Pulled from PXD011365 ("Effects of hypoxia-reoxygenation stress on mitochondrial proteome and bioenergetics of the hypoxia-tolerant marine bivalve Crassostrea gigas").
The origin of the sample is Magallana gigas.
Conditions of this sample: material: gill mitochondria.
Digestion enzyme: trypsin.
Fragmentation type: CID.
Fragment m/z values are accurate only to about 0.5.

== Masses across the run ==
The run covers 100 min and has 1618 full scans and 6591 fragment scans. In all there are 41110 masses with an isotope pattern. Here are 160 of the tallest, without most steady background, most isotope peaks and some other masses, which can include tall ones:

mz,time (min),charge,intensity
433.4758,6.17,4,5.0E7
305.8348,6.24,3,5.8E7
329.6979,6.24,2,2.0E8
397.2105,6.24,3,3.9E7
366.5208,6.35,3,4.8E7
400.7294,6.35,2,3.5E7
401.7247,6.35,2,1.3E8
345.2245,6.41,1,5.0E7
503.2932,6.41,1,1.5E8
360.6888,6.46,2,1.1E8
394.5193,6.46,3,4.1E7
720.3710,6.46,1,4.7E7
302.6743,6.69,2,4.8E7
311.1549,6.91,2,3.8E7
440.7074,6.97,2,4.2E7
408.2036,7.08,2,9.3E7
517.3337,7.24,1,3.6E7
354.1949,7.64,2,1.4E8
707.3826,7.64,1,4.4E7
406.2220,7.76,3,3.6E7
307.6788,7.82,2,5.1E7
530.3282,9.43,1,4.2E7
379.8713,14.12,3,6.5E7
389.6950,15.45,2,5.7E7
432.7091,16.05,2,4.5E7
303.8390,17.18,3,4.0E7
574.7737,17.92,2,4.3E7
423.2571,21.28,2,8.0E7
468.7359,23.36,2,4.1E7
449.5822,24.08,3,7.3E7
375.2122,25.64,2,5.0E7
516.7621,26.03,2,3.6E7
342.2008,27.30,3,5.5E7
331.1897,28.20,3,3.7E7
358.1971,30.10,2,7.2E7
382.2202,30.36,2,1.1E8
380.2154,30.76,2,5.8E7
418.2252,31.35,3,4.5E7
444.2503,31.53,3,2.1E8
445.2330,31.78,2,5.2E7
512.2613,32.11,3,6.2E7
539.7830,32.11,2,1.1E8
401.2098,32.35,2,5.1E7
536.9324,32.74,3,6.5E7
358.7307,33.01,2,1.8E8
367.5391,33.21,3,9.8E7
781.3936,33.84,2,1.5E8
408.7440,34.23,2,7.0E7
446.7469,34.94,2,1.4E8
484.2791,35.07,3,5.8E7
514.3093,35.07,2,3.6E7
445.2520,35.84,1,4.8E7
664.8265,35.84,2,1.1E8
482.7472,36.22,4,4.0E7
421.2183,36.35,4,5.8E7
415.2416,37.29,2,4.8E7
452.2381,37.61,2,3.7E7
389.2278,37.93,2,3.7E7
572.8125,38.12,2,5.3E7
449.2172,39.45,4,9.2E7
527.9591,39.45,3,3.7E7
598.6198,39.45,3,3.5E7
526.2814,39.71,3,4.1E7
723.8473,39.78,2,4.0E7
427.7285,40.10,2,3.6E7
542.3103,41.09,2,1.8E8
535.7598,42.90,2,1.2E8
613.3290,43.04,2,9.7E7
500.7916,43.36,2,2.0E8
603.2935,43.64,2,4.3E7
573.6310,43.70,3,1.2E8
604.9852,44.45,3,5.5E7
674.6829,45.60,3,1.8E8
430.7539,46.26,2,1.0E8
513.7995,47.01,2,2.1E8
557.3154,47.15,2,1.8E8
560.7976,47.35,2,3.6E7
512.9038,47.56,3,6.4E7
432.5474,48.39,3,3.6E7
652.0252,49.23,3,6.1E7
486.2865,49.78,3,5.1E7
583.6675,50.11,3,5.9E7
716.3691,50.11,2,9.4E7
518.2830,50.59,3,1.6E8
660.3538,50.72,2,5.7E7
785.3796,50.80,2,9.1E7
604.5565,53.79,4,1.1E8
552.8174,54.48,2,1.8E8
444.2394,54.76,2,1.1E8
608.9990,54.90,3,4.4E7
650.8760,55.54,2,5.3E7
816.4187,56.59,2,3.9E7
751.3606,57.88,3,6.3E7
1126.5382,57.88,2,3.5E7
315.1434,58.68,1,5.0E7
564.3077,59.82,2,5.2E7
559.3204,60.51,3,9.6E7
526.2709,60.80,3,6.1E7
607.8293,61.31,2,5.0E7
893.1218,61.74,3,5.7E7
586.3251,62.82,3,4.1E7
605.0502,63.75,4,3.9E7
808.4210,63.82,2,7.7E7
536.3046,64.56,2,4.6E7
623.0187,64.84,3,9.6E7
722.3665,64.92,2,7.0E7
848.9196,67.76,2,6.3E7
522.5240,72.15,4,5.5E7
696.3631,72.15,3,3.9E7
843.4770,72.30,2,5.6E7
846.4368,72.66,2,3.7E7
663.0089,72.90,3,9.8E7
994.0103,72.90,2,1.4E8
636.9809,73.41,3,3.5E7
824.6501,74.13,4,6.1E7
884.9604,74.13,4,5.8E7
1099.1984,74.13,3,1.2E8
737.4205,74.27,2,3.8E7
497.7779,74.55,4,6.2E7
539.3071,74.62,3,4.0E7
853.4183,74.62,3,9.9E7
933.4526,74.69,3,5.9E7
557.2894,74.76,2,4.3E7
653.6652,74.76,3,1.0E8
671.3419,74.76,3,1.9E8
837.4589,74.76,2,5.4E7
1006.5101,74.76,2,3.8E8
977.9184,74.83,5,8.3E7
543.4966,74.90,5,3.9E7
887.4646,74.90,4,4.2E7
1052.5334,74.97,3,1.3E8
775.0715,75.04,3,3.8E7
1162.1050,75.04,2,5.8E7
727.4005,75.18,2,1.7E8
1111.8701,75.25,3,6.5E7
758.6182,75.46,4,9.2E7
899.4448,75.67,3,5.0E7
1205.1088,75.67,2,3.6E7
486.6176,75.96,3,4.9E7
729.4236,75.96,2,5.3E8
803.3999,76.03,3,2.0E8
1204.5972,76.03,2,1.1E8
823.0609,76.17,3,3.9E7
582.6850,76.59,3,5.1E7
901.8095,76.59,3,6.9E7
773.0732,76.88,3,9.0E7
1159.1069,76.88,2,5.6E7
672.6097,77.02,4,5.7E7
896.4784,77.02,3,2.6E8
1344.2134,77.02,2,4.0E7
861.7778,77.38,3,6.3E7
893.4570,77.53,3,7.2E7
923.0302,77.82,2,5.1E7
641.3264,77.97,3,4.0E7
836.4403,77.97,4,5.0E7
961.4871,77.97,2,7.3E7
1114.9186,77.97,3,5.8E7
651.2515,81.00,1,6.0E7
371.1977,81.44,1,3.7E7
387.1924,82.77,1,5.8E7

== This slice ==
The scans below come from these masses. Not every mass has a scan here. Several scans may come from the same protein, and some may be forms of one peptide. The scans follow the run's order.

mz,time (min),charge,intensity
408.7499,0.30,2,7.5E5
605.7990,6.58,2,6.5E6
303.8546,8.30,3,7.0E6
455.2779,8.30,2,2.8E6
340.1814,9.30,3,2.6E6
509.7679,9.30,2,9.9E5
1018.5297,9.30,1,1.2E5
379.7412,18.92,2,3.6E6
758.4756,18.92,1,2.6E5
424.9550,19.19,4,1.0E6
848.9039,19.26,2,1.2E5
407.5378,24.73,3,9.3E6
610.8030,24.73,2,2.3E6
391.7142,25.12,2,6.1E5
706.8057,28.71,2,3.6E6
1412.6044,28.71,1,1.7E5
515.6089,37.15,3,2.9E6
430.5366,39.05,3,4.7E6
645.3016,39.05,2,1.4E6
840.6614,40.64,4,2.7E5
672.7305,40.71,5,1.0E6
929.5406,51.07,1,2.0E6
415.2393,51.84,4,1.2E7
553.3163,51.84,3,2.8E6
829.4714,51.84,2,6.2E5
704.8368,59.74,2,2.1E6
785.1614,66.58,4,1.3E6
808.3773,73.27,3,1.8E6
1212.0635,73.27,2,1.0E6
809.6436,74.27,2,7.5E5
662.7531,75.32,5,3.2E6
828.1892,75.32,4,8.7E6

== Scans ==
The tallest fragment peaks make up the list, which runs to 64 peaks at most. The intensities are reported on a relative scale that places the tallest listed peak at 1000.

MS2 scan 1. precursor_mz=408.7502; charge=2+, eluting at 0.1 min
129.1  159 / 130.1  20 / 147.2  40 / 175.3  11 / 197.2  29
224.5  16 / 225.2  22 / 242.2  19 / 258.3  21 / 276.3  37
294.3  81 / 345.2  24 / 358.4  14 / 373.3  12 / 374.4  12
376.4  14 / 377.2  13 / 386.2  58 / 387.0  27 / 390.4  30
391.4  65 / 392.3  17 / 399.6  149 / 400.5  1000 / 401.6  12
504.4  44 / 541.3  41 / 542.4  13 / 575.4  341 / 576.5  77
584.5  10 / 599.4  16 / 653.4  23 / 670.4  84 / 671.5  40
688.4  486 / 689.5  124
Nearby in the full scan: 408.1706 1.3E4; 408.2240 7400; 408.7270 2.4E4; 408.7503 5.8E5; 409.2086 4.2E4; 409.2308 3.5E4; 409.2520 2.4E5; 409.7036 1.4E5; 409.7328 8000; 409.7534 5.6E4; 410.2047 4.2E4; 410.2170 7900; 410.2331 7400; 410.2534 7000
Assignments:
147.2 y1
504.4 y5
575.4 y6
688.4 y7
599.4 b6
670.4 b7
129.1 y1-H2O
225.2 b2-NH3
653.4 b7-NH3
399.6 p-H2O²⁺
576.5 y6 isotope
689.5 y7 isotope
Potential peptides:
1. KLASQAAK, probability 0.99
From: Citrate synthase (A0A8W8MUL8, Magallana gigas)

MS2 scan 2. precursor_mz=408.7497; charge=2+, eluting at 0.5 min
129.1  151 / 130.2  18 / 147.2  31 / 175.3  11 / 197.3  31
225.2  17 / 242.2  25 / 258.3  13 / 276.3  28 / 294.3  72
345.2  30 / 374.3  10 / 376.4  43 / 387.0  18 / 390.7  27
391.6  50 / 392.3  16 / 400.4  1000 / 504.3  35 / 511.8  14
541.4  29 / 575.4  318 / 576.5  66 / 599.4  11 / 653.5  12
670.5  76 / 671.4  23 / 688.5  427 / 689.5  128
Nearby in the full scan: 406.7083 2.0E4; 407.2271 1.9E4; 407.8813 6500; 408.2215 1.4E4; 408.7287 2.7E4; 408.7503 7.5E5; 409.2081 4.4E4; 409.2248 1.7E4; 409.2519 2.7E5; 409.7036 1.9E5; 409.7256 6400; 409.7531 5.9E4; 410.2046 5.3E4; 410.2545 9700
Same precursor as scan 1 and at about the same time. The peaks in common include scan 1's b6, y1, y5, y6 and y7.
Assignments:
147.2 y1
504.3 y5
575.4 y6
688.5 y7
242.2 b2
599.4 b6
129.1 y1-H2O
225.2 b2-NH3
576.5 y6 isotope
689.5 y7 isotope
Potential peptides:
1. KLASQAAK, probability 0.99
From: Citrate synthase (A0A8W8MUL8, Magallana gigas)

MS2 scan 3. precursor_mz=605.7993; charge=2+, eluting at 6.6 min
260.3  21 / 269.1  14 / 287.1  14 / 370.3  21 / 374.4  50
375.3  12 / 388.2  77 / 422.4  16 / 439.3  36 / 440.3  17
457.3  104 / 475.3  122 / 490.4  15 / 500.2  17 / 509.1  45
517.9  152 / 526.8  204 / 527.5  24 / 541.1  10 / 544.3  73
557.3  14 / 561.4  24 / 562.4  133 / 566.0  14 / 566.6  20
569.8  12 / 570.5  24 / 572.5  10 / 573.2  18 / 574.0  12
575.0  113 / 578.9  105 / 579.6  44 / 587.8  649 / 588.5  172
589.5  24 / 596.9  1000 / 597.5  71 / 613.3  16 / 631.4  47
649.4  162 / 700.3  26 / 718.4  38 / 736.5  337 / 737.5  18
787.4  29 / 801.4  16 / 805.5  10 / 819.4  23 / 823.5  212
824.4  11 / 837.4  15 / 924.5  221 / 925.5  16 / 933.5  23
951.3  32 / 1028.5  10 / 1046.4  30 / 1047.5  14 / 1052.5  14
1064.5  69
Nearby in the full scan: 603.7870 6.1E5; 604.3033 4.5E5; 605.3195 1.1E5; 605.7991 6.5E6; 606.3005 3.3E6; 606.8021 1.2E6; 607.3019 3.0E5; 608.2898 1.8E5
Assignments:
260.3 y2
374.4 y3
562.4 y5
736.5 y7
823.5 y8
924.5 y9
526.8 y10²⁺
388.2 b4
837.4 b9
951.3 b10
1064.5 b11
517.9 y10-H2O²⁺
370.3 b4-H2O
457.3 b5-H2O
819.4 b9-H2O
933.5 b10-H2O
475.3 b5 or y4
649.4 y6 or b7
596.9 p-H2O²⁺
375.3 y3 isotope
737.5 y7 isotope
824.4 y8 isotope
925.5 y9 isotope
Potential peptides:
1. GTQTSSSSTNLK, probability 0.99
From: Citrate synthase (A0A8W8MUL8, Magallana gigas)

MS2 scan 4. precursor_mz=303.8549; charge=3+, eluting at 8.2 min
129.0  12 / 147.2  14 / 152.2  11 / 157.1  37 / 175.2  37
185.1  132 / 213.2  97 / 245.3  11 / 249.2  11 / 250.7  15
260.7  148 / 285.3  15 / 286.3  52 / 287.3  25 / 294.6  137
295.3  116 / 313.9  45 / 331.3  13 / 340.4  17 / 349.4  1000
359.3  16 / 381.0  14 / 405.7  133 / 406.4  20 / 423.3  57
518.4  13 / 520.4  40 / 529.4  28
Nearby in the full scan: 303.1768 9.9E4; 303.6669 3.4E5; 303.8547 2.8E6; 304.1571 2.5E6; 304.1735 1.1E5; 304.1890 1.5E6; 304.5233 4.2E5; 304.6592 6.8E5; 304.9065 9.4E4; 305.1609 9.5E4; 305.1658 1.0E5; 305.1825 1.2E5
Assignments:
529.4 y4
313.9 y5²⁺
349.4 y6²⁺
405.7 y7²⁺
213.2 b2
286.3 y2-NH3
295.3 b6-H2O²⁺
185.1 a2
Potential peptides:
1. VIAPPERK, probability 0.99
From: Actin (O17320, Magallana gigas)

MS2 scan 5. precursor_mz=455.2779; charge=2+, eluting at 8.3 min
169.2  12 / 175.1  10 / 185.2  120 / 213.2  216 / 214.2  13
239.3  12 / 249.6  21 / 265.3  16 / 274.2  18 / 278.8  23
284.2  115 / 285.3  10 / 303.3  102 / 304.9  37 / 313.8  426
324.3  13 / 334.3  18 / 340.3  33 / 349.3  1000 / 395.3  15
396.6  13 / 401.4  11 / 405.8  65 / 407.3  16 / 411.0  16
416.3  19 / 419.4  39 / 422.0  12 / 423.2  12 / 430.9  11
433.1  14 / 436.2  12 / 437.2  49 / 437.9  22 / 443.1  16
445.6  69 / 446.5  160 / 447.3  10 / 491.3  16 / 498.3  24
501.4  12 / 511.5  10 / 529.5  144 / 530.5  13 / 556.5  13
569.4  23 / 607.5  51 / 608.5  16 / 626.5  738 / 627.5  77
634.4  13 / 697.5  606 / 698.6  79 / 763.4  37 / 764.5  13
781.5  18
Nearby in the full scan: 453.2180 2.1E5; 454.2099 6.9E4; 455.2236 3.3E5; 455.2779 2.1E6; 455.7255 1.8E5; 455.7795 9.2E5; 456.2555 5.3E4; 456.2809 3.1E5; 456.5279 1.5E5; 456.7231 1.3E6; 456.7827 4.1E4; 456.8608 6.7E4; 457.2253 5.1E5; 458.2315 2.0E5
Same neutral mass as scan 4, at another charge and at about the same time. The peaks in common include scan 4's b2, y4, y5²⁺, y6²⁺ and y7²⁺.
Assignments:
303.3 y2
529.5 y4
626.5 y5
313.8 y5²⁺
697.5 y6
349.3 y6²⁺
405.8 y7²⁺
213.2 b2
284.2 b3
607.5 b6
763.4 b7
340.3 y6-H2O²⁺
185.2 a2
446.5 p-H2O²⁺
530.5 y4 isotope
627.5 y5 isotope
698.6 y6 isotope
764.5 b7 isotope
Potential peptides:
1. VIAPPERK, probability 0.99
From: Actin (O17320, Magallana gigas)

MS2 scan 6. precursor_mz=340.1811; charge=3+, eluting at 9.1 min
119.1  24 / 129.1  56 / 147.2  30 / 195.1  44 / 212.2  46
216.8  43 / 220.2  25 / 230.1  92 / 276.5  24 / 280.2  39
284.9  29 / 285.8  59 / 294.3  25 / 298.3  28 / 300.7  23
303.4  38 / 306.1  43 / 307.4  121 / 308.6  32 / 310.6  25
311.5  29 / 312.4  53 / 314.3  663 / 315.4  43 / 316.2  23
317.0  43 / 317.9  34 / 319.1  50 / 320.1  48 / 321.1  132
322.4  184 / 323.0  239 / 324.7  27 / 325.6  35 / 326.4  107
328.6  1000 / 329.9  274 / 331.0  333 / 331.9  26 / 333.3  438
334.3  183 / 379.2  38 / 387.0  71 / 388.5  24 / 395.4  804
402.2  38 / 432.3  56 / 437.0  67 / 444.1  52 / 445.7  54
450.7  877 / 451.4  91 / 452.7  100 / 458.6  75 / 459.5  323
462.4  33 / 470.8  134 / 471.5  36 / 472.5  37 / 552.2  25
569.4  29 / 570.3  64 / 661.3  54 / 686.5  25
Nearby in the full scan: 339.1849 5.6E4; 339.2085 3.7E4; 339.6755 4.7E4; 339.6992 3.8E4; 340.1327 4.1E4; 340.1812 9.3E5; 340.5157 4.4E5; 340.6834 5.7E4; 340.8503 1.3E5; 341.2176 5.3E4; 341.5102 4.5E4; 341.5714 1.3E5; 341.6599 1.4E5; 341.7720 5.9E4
Assignments:
147.2 y1
333.3 y2
432.3 y3
661.3 y5
331.0 y5²⁺
395.4 y6²⁺
459.5 y7²⁺
230.1 b2
686.5 b6
322.4 y5-H2O²⁺
Potential peptides:
1. TQKDNVWK, probability 0.98
From: Reticulon-like protein (A0A8W8I7Z2, Magallana gigas)

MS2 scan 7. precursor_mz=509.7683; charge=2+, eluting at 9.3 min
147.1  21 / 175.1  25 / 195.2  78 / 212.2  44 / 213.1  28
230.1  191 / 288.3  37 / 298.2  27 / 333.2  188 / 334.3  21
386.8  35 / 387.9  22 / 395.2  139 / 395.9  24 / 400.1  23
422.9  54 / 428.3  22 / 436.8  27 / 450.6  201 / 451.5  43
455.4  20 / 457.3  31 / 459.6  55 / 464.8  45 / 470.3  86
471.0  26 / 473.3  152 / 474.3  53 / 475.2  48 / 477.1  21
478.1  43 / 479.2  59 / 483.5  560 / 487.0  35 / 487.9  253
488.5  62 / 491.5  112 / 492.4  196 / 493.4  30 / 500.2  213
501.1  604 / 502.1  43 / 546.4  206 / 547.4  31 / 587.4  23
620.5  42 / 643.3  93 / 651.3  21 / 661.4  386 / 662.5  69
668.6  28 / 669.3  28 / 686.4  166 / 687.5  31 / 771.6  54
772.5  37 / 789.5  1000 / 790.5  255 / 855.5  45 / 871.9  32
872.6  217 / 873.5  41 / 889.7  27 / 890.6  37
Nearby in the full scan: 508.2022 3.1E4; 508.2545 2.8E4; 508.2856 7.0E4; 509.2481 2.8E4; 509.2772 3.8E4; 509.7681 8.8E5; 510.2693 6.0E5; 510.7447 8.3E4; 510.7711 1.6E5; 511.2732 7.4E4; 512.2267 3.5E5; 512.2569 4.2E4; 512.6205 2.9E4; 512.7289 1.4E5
Same neutral mass as scan 6, at another charge and at about the same time. The peaks in common include that scan's b2, b6, y1, y2, y5 and y6²⁺.
Assignments:
147.1 y1
333.2 y2
546.4 y4
661.4 y5
789.5 y6
395.2 y6²⁺
230.1 b2
473.3 b4
587.4 b5
686.4 b6
872.6 b7
643.3 y5-H2O
771.6 y6-H2O
212.2 b2-H2O
455.4 b4-H2O
855.5 b7-NH3
501.1 p-H2O²⁺
474.3 b4 isotope
547.4 y4 isotope
662.5 y5 isotope
687.5 b6 isotope
790.5 y6 isotope
873.5 b7 isotope
Potential peptides:
1. TQKDNVWK, probability 0.99
From: Reticulon-like protein (A0A8W8I7Z2, Magallana gigas)

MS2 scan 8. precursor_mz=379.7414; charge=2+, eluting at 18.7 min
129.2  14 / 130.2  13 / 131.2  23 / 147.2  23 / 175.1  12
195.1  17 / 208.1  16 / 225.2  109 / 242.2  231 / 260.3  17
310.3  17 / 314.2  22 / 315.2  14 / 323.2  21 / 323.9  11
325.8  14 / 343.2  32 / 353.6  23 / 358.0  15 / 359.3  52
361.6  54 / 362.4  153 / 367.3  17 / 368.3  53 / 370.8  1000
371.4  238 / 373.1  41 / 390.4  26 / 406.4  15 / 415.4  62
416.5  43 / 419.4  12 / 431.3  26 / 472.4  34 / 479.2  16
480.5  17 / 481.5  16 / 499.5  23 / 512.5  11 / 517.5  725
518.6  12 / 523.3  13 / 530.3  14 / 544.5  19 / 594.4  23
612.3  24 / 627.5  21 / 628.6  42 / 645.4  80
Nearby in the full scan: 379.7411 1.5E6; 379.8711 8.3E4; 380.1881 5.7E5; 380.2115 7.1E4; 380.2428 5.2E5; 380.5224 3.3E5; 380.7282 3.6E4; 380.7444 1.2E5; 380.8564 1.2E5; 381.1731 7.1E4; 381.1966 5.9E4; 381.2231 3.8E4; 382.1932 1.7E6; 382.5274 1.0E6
Assignments:
147.2 y1
359.3 y3
517.5 y5
645.4 y6
323.2 y6²⁺
242.2 b2
343.2 b3
612.3 b6
627.5 y6-H2O
225.2 b2-NH3
594.4 b6-H2O
370.8 p-H2O²⁺
518.6 y5 isotope
Potential peptides:
1. LQTGVIK, probability 0.95
From: Elongation factor Tu, mitochondrial (A0A8W8M711, Magallana gigas)

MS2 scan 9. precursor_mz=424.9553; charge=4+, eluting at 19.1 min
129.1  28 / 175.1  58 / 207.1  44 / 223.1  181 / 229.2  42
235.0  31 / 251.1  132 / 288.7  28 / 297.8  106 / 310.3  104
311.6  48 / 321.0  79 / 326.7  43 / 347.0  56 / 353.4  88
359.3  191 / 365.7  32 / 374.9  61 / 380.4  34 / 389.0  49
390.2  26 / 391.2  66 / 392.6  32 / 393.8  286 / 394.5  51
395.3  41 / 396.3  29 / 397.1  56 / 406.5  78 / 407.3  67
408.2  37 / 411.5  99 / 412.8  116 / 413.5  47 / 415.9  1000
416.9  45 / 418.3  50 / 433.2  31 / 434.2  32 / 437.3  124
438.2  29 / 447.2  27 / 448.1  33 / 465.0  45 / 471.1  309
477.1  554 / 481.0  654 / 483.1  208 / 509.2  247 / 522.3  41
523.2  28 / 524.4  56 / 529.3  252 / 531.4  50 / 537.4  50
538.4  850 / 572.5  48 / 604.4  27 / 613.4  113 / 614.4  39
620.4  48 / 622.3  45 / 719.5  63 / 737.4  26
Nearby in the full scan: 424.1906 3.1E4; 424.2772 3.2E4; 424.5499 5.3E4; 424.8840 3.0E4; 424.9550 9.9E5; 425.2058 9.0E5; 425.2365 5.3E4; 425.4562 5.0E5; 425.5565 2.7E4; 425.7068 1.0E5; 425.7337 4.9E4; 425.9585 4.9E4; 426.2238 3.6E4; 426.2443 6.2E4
Assignments:
175.1 y1
393.8 y6²⁺
437.3 y7²⁺
481.0 y8²⁺
538.4 y9²⁺
359.3 y9³⁺
483.1 y12³⁺
251.1 b2
509.2 b4
622.3 b5
737.4 b6
412.8 b7²⁺
529.3 y9-H2O²⁺
223.1 a2
Potential peptides:
1. SYEEIDSSPEEKKR, probability 0.99
From: Elongation factor Tu, mitochondrial (A0A8W8M711, Magallana gigas)

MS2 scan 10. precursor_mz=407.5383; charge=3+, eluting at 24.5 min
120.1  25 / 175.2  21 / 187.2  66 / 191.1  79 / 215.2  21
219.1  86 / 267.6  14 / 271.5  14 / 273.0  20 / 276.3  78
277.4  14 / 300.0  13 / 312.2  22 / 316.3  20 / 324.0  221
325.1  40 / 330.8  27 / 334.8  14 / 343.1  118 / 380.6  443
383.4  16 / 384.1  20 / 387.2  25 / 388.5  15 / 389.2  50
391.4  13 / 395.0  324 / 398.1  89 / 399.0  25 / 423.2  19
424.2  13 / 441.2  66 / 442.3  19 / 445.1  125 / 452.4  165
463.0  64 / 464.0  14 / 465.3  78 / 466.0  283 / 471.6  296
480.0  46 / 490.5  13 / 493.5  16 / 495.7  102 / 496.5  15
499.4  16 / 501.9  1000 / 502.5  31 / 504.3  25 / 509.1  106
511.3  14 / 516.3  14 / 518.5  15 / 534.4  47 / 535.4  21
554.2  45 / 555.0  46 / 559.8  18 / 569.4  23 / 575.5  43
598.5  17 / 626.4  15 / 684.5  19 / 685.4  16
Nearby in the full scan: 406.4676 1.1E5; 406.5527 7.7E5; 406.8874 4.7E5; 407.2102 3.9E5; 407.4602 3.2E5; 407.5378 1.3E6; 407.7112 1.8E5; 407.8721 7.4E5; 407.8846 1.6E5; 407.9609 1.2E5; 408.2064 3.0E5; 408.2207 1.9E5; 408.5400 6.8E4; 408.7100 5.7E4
Assignments:
175.2 y1
389.2 y3
504.3 y4
395.0 y6²⁺
452.4 y7²⁺
501.9 y8²⁺
575.5 y9²⁺
219.1 b2
466.0 b8²⁺
191.1 a2
120.1 F immonium
Potential peptides:
1. AFVDRQDVDR, probability 0.99
From: EF-hand domain-containing protein (A0A8W8MDN1, Magallana gigas)

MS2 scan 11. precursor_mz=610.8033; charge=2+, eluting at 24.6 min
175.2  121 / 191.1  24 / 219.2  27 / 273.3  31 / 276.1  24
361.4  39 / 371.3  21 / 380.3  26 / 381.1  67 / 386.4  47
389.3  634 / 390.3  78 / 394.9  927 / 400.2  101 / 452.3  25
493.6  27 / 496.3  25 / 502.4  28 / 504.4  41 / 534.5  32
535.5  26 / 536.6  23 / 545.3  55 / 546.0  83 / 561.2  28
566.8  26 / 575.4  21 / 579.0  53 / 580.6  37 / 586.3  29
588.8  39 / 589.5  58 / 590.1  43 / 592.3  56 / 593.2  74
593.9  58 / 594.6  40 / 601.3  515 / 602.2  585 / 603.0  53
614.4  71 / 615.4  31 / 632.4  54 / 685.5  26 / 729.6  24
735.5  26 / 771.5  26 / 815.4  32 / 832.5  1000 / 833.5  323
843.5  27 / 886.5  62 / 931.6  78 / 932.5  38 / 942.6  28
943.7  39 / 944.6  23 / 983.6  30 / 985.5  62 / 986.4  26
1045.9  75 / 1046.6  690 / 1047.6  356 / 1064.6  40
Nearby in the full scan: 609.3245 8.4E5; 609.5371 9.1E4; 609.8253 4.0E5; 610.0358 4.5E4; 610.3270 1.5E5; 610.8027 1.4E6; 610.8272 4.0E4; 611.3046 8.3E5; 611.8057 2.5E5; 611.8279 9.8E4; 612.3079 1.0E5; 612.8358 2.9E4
The same neutral mass as scan 10, in a different charge state and at about the same time. The peaks in common include that scan's b2, y1, y3, y4, y6²⁺ and y7²⁺.
Assignments:
175.2 y1
389.3 y3
504.4 y4
632.4 y5
394.9 y6²⁺
452.3 y7²⁺
219.2 b2
589.5 b5
832.5 b7
931.6 b8
1046.6 b9
273.3 y2-NH3
371.3 y3-H2O
614.4 y5-H2O
771.5 y6-NH3
886.5 y7-NH3
985.5 y8-NH3
815.4 b7-NH3
191.1 a2
602.2 p-H2O²⁺
390.3 y3 isotope
833.5 b7 isotope
932.5 b8 isotope
986.4 y8-NH3 isotope
1047.6 b9 isotope
Potential peptides:
1. AFVDRQDVDR, probability 0.99
From: EF-hand domain-containing protein (A0A8W8MDN1, Magallana gigas)

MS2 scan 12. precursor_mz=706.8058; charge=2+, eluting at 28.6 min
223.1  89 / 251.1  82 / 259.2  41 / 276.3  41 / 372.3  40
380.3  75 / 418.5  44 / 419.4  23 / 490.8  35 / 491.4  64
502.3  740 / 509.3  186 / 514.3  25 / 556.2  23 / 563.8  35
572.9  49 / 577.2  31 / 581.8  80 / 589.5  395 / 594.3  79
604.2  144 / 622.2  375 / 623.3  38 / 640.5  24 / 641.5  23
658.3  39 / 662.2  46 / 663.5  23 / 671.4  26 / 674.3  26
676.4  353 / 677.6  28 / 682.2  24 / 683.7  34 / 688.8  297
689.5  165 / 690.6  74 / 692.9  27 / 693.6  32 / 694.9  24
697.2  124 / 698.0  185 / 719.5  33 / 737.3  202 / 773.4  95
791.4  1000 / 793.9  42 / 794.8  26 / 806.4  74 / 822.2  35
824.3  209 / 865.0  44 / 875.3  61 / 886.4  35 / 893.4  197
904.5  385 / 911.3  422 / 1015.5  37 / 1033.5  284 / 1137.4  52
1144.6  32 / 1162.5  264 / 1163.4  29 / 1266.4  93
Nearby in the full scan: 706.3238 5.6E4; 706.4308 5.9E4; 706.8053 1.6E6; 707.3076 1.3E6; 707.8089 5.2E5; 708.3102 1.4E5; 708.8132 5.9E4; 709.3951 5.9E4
Against scan 9, this peptide measures about 284.20 Da lighter. The peaks in common include that scan's b2, b4, b5 and b6.
Assignments:
276.3 y2
502.3 y4
589.5 y5
676.4 y6
791.4 y7
904.5 y8
1033.5 y9
1162.5 y10
581.8 y10²⁺
251.1 b2
380.3 b3
509.3 b4
622.2 b5
737.3 b6
824.3 b7
911.3 b8
1137.4 b10
1266.4 b11
259.2 y2-NH3
658.3 y6-H2O
773.4 y7-H2O
886.4 y8-H2O
1015.5 y9-H2O
1144.6 y10-H2O
604.2 b5-H2O
806.4 b7-H2O
893.4 b8-H2O
223.1 a2
594.3 a5
698.0 p-H2O²⁺
623.3 b5 isotope
1163.4 y10 isotope
Potential peptides:
1. SYEEIDSSPEEK, probability 0.99
From: Elongation factor Tu, mitochondrial (A0A8W8M711, Magallana gigas)

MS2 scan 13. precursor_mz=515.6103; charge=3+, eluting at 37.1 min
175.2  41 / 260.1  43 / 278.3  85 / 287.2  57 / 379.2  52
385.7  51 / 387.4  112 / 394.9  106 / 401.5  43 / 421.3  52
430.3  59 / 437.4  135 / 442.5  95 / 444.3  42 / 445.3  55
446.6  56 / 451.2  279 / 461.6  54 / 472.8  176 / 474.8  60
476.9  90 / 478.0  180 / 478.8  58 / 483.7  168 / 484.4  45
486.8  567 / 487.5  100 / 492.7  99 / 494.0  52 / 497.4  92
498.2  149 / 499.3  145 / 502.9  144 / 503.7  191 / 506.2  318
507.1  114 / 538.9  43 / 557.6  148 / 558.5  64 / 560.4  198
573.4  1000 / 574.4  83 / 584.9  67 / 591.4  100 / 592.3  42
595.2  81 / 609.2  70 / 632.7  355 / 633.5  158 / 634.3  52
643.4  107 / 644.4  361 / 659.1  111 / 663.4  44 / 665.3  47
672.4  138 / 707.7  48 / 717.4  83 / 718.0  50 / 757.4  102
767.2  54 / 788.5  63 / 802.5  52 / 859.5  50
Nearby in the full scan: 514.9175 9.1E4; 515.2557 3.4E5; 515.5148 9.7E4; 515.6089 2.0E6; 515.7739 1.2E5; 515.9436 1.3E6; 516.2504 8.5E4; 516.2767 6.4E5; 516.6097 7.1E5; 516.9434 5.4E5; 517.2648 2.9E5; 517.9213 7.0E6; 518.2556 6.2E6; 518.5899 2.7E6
Assignments:
278.3 y2
573.4 y5
287.2 y5²⁺
644.4 y6
757.4 y7
643.4 y12²⁺
707.7 y13²⁺
260.1 b2
717.4 b6
788.5 b7
394.9 b7²⁺
451.2 b8²⁺
486.8 b9²⁺
442.5 b8-H2O²⁺
478.0 b9-H2O²⁺
574.4 y5 isotope
Potential peptides:
1. MQKEVTALAPPTMK, probability 0.99
From: Actin (O17320, Magallana gigas)

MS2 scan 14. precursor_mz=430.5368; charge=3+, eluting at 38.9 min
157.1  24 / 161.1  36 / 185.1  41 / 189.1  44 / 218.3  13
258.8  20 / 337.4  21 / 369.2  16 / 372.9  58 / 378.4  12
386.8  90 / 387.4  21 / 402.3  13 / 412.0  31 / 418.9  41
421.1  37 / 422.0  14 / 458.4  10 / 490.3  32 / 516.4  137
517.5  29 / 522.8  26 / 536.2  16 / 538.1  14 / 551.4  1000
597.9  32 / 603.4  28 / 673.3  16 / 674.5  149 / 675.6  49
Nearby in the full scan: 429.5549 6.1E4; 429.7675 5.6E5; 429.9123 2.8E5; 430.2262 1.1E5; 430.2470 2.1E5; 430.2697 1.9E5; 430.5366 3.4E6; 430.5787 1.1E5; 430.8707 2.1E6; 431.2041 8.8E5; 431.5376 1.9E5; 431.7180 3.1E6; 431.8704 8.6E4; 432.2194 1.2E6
Assignments:
522.8 y10²⁺
551.4 y11²⁺
189.1 b2
161.1 a2
Potential peptides:
1. GMGGAMDLVSSHK, probability 0.90
From: Succinyl-CoA:3-ketoacid-coenzyme A transferase (A0A8W8MR00, Magallana gigas)

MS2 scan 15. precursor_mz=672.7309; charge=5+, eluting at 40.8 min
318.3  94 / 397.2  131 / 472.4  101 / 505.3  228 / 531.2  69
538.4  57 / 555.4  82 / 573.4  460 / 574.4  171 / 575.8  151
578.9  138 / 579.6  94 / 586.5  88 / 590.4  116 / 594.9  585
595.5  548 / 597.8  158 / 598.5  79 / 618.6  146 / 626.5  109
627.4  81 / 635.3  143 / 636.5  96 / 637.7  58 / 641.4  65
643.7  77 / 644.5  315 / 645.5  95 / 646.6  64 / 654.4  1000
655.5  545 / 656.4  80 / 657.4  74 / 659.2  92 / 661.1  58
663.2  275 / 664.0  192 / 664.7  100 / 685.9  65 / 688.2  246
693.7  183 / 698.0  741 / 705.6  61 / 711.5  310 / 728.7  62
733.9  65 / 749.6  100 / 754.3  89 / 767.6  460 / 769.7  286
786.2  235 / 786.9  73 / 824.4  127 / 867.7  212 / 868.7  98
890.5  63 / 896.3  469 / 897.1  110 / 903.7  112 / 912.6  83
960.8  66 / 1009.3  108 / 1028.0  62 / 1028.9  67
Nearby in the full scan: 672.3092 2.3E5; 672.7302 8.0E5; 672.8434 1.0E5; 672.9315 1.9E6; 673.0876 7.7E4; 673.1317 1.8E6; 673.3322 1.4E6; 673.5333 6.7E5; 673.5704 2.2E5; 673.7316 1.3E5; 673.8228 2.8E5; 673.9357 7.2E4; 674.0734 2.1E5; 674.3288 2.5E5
Assignments:
538.4 y4
635.3 y5
318.3 y5²⁺
749.6 y6
594.9 y10²⁺
644.5 y11²⁺
769.7 y13²⁺
867.7 y15²⁺
578.9 y15³⁺
896.3 y16²⁺
597.8 y16³⁺
960.8 y17²⁺
1009.3 y18²⁺
711.5 y19³⁺
786.2 y22³⁺
824.4 y23³⁺
573.4 b5
890.5 b8
531.2 b10²⁺
1028.0 b20-H2O²⁺
574.4 b5 isotope
Potential peptides:
1. TKEDVPGYNGPANPEGPVYSVPVKDNPPHER, probability 0.99
From: Uncharacterized protein (CGI_10027089, K1QJG6, Magallana gigas)

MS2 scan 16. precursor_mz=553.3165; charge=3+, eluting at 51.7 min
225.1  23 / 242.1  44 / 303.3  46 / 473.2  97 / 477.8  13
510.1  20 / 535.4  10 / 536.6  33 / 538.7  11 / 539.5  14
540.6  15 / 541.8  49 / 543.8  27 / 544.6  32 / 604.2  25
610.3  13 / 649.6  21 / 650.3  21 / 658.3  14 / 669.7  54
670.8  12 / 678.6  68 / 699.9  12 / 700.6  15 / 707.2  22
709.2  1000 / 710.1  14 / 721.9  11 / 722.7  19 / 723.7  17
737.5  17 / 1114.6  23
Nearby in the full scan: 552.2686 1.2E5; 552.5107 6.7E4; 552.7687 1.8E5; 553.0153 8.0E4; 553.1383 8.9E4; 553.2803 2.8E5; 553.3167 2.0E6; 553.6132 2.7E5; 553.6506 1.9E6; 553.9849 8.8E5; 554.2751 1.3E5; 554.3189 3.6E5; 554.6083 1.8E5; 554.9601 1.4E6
Assignments:
303.3 y2
604.2 y10²⁺
709.2 y12²⁺
473.2 y12³⁺
242.1 b2
678.6 b12²⁺
225.1 b2-NH3
Potential peptides:
1. LQPLHDLPNVLDKR, probability 0.90
From: EF-hand domain-containing protein (A0A8W8MDN1, Magallana gigas)

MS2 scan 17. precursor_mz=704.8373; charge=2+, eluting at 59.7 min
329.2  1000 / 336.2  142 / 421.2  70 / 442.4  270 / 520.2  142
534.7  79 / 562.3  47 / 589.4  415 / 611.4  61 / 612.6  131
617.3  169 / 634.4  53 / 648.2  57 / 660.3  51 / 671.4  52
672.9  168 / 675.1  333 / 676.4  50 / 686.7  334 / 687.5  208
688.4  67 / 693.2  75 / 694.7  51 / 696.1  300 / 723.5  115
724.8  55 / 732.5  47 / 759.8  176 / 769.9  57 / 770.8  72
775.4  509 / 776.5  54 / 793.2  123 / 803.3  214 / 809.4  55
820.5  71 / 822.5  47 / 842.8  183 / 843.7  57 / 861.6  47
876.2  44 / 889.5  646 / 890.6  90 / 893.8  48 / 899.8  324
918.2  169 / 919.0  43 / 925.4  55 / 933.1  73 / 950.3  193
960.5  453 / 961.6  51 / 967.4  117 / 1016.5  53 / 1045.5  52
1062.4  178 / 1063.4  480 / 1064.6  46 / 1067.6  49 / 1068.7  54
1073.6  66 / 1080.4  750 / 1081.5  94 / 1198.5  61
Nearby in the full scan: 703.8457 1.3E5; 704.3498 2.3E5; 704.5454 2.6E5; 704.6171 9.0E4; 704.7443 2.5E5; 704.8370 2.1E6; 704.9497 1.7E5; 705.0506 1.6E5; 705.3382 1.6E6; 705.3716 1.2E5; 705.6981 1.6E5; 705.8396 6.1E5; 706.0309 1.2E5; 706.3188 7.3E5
Assignments:
329.2 y3
442.4 y4
589.4 y5
775.4 y6
889.5 y7
960.5 y8
1073.6 y9
336.2 b3
520.2 b5
634.4 b6
820.5 b7
967.4 b8
1080.4 b9
617.3 b6-NH3
803.3 b7-NH3
950.3 b8-NH3
421.2 a4
696.1 p-H2O²⁺
776.5 y6 isotope
890.6 y7 isotope
961.6 y8 isotope
1081.5 b9 isotope
Potential peptides:
1. YGDLANWM[+15.9949]IPGR, probability 0.99
From: Succinyl-CoA:3-ketoacid-coenzyme A transferase (A0A8W8MR00, Magallana gigas)

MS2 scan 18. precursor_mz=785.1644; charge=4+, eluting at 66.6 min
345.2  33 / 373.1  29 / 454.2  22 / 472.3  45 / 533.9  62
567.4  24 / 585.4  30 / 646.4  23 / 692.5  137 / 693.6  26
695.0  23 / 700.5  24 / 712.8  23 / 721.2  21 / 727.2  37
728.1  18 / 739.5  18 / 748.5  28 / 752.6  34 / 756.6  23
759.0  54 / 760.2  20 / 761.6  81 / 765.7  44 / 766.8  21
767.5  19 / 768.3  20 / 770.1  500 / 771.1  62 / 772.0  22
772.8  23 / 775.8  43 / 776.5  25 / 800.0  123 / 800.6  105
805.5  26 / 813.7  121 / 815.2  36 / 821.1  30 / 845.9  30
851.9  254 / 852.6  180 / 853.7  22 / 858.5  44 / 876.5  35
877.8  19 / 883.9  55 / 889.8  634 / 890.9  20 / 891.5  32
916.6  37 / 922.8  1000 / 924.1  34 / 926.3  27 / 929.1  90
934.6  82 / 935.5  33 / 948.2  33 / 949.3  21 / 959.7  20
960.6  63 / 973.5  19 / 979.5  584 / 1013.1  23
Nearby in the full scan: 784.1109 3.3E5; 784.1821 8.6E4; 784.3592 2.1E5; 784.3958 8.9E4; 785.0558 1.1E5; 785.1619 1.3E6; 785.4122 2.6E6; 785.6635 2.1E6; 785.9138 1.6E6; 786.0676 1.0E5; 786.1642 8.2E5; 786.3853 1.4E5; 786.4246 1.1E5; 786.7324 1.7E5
Assignments:
692.5 y6
805.5 y7
876.5 y8
800.0 y14²⁺
813.7 y23³⁺
851.9 y24³⁺
889.8 y25³⁺
922.8 y26³⁺
979.5 y28³⁺
373.1 b4
472.3 b5
585.4 b6
700.5 b7
770.1 b16²⁺
761.6 b16-H2O²⁺
693.6 y6 isotope
Potential peptides:
1. TTGIVLDSGDGVSHTVPIYEGYALPHAIVR, probability 0.99
From: a variant or close relative of Actin (O17320, Magallana gigas)

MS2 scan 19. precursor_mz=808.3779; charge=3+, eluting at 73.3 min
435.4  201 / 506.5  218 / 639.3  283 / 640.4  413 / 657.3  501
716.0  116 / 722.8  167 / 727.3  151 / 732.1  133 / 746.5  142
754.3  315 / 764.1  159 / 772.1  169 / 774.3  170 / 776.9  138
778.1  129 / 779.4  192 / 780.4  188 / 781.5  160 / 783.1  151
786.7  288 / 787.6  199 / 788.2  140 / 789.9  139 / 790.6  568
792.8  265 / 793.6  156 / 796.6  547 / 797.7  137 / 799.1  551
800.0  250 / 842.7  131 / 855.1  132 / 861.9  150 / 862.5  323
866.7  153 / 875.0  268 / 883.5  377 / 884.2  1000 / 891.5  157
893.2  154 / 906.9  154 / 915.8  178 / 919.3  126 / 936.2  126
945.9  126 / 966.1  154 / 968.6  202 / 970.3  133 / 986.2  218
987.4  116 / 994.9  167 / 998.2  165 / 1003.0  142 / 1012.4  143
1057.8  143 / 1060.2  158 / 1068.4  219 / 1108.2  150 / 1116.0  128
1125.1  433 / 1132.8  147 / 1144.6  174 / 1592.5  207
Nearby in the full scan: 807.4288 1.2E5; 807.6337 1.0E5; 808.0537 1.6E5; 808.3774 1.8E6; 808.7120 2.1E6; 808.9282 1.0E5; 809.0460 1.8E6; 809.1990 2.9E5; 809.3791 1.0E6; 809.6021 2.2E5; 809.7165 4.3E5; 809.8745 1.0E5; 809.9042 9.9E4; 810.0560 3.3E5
Assignments:
435.4 y3
506.5 y4
970.3 y8
1144.6 y10
884.2 y16²⁺
657.3 b6
754.3 b7
1132.8 b11
640.4 b12²⁺
727.3 b14²⁺
842.7 b16²⁺
994.9 b19²⁺
1068.4 b20²⁺
1125.1 b21²⁺
639.3 b6-H2O
968.6 b10-NH3
986.2 b19-H2O²⁺
Potential peptides:
1. QTVTNIPGSSFFSSDDSFAM[+15.9949]IR, probability 0.90
From: Succinyl-CoA:3-ketoacid-coenzyme A transferase (A0A8W8MR00, Magallana gigas)

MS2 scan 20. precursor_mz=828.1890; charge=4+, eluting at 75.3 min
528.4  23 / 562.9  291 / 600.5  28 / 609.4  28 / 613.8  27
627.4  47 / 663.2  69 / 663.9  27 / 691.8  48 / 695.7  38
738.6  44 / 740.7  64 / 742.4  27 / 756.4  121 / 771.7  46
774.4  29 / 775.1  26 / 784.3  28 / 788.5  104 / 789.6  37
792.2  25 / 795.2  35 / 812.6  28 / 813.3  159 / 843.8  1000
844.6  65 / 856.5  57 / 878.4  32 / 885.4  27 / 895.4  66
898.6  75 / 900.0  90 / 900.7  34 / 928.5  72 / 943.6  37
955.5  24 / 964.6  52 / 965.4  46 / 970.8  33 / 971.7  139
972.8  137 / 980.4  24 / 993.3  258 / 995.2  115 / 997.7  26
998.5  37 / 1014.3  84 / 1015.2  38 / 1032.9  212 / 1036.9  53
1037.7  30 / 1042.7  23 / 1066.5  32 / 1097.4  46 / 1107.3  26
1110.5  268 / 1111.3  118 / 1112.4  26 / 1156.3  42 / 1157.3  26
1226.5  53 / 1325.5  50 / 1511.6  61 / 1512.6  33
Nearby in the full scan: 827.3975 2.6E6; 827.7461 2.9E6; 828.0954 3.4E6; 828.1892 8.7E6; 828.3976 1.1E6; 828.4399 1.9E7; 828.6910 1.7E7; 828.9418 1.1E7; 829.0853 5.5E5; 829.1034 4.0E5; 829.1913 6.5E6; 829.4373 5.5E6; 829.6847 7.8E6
Assignments:
898.6 y7
843.8 y14²⁺
562.9 y14³⁺
900.0 y15²⁺
964.6 y16²⁺
993.3 y17²⁺
1042.7 y18²⁺
995.2 y26³⁺
1032.9 y27³⁺
528.4 b5
627.4 b6
885.4 b8
998.5 b9
1226.5 b11
813.3 b15²⁺
609.4 b6-H2O
756.4 b7 or b14²⁺
Potential peptides:
1. ITIAEVEEIVEVGEIPPEDIHVPHVYVQR, probability 0.99
From: Succinyl-CoA:3-ketoacid-coenzyme A transferase (A0A8W8MR00, Magallana gigas)

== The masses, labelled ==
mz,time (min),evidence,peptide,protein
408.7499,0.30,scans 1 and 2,KLASQAAK,Citrate synthase (A0A8W8MUL8)
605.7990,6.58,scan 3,GTQTSSSSTNLK,Citrate synthase (A0A8W8MUL8)
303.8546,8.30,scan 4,VIAPPERK,Actin (O17320)
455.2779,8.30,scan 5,VIAPPERK,Actin (O17320)
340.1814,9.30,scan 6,TQKDNVWK,Reticulon-like protein (A0A8W8I7Z2)
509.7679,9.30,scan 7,TQKDNVWK,Reticulon-like protein (A0A8W8I7Z2)
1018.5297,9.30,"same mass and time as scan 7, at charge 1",TQKDNVWK,Reticulon-like protein (A0A8W8I7Z2)
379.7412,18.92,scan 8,LQTGVIK,"Elongation factor Tu, mitochondrial (A0A8W8M711)"
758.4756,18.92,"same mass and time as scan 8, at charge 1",LQTGVIK,"Elongation factor Tu, mitochondrial (A0A8W8M711)"
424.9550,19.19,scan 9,SYEEIDSSPEEKKR,"Elongation factor Tu, mitochondrial (A0A8W8M711)"
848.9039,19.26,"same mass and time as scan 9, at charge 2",SYEEIDSSPEEKKR,"Elongation factor Tu, mitochondrial (A0A8W8M711)"
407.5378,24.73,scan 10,AFVDRQDVDR,EF-hand domain-containing protein (A0A8W8MDN1)
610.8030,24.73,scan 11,AFVDRQDVDR,EF-hand domain-containing protein (A0A8W8MDN1)
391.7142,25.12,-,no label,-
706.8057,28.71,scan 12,SYEEIDSSPEEK,"Elongation factor Tu, mitochondrial (A0A8W8M711)"
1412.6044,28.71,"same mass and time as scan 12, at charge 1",SYEEIDSSPEEK,"Elongation factor Tu, mitochondrial (A0A8W8M711)"
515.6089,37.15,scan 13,MQKEVTALAPPTMK,Actin (O17320)
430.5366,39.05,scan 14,GMGGAMDLVSSHK,Succinyl-CoA:3-ketoacid-coenzyme A transferase (A0A8W8MR00)
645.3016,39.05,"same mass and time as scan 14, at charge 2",GMGGAMDLVSSHK,Succinyl-CoA:3-ketoacid-coenzyme A transferase (A0A8W8MR00)
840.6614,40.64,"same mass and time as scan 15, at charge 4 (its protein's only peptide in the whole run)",TKEDVPGYNGPANPEGPVYSVPVKDNPPHER,Uncharacterized protein (K1QJG6) (rests on one peptide)
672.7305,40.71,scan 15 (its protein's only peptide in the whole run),TKEDVPGYNGPANPEGPVYSVPVKDNPPHER,Uncharacterized protein (K1QJG6) (rests on one peptide)
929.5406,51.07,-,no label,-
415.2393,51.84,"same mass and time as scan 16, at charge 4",LQPLHDLPNVLDKR,EF-hand domain-containing protein (A0A8W8MDN1)
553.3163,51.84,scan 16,LQPLHDLPNVLDKR,EF-hand domain-containing protein (A0A8W8MDN1)
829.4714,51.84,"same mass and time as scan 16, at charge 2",LQPLHDLPNVLDKR,EF-hand domain-containing protein (A0A8W8MDN1)
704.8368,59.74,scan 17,YGDLANWM[+15.9949]IPGR,Succinyl-CoA:3-ketoacid-coenzyme A transferase (A0A8W8MR00)
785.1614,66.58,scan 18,TTGIVLDSGDGVSHTVPIYEGYALPHAIVR,a variant or close relative of Actin (O17320)
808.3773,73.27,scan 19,QTVTNIPGSSFFSSDDSFAM[+15.9949]IR,Succinyl-CoA:3-ketoacid-coenzyme A transferase (A0A8W8MR00)
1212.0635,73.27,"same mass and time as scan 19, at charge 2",QTVTNIPGSSFFSSDDSFAM[+15.9949]IR,Succinyl-CoA:3-ketoacid-coenzyme A transferase (A0A8W8MR00)
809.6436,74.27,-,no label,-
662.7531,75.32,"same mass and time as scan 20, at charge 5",ITIAEVEEIVEVGEIPPEDIHVPHVYVQR,Succinyl-CoA:3-ketoacid-coenzyme A transferase (A0A8W8MR00)
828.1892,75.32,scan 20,ITIAEVEEIVEVGEIPPEDIHVPHVYVQR,Succinyl-CoA:3-ketoacid-coenzyme A transferase (A0A8W8MR00)

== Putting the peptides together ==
- Scans 1, 2 and 3: 2 peptides of Citrate synthase (A0A8W8MUL8, Magallana gigas). These scans cover residues 23-34 and 459-466 of its 466 residues.
- Scans 4, 5, 13 and 18: 3 peptides of Actin (O17320, Magallana gigas) or of its close relatives.
- Scans 8, 9 and 12: 3 peptides of Elongation factor Tu, mitochondrial (A0A8W8M711, Magallana gigas). These scans cover residues 98-111 and 285-291 of its 476 residues.
- Scans 10, 11 and 16: 2 peptides of EF-hand domain-containing protein (A0A8W8MDN1, Magallana gigas). These scans cover residues 142-155 and 338-347 of its 405 residues.
- Scans 14, 17, 19 and 20: 4 peptides of Succinyl-CoA:3-ketoacid-coenzyme A transferase (A0A8W8MR00, Magallana gigas). These scans cover residues 242-270, 371-392, 409-420 and 424-436 of its 522 residues.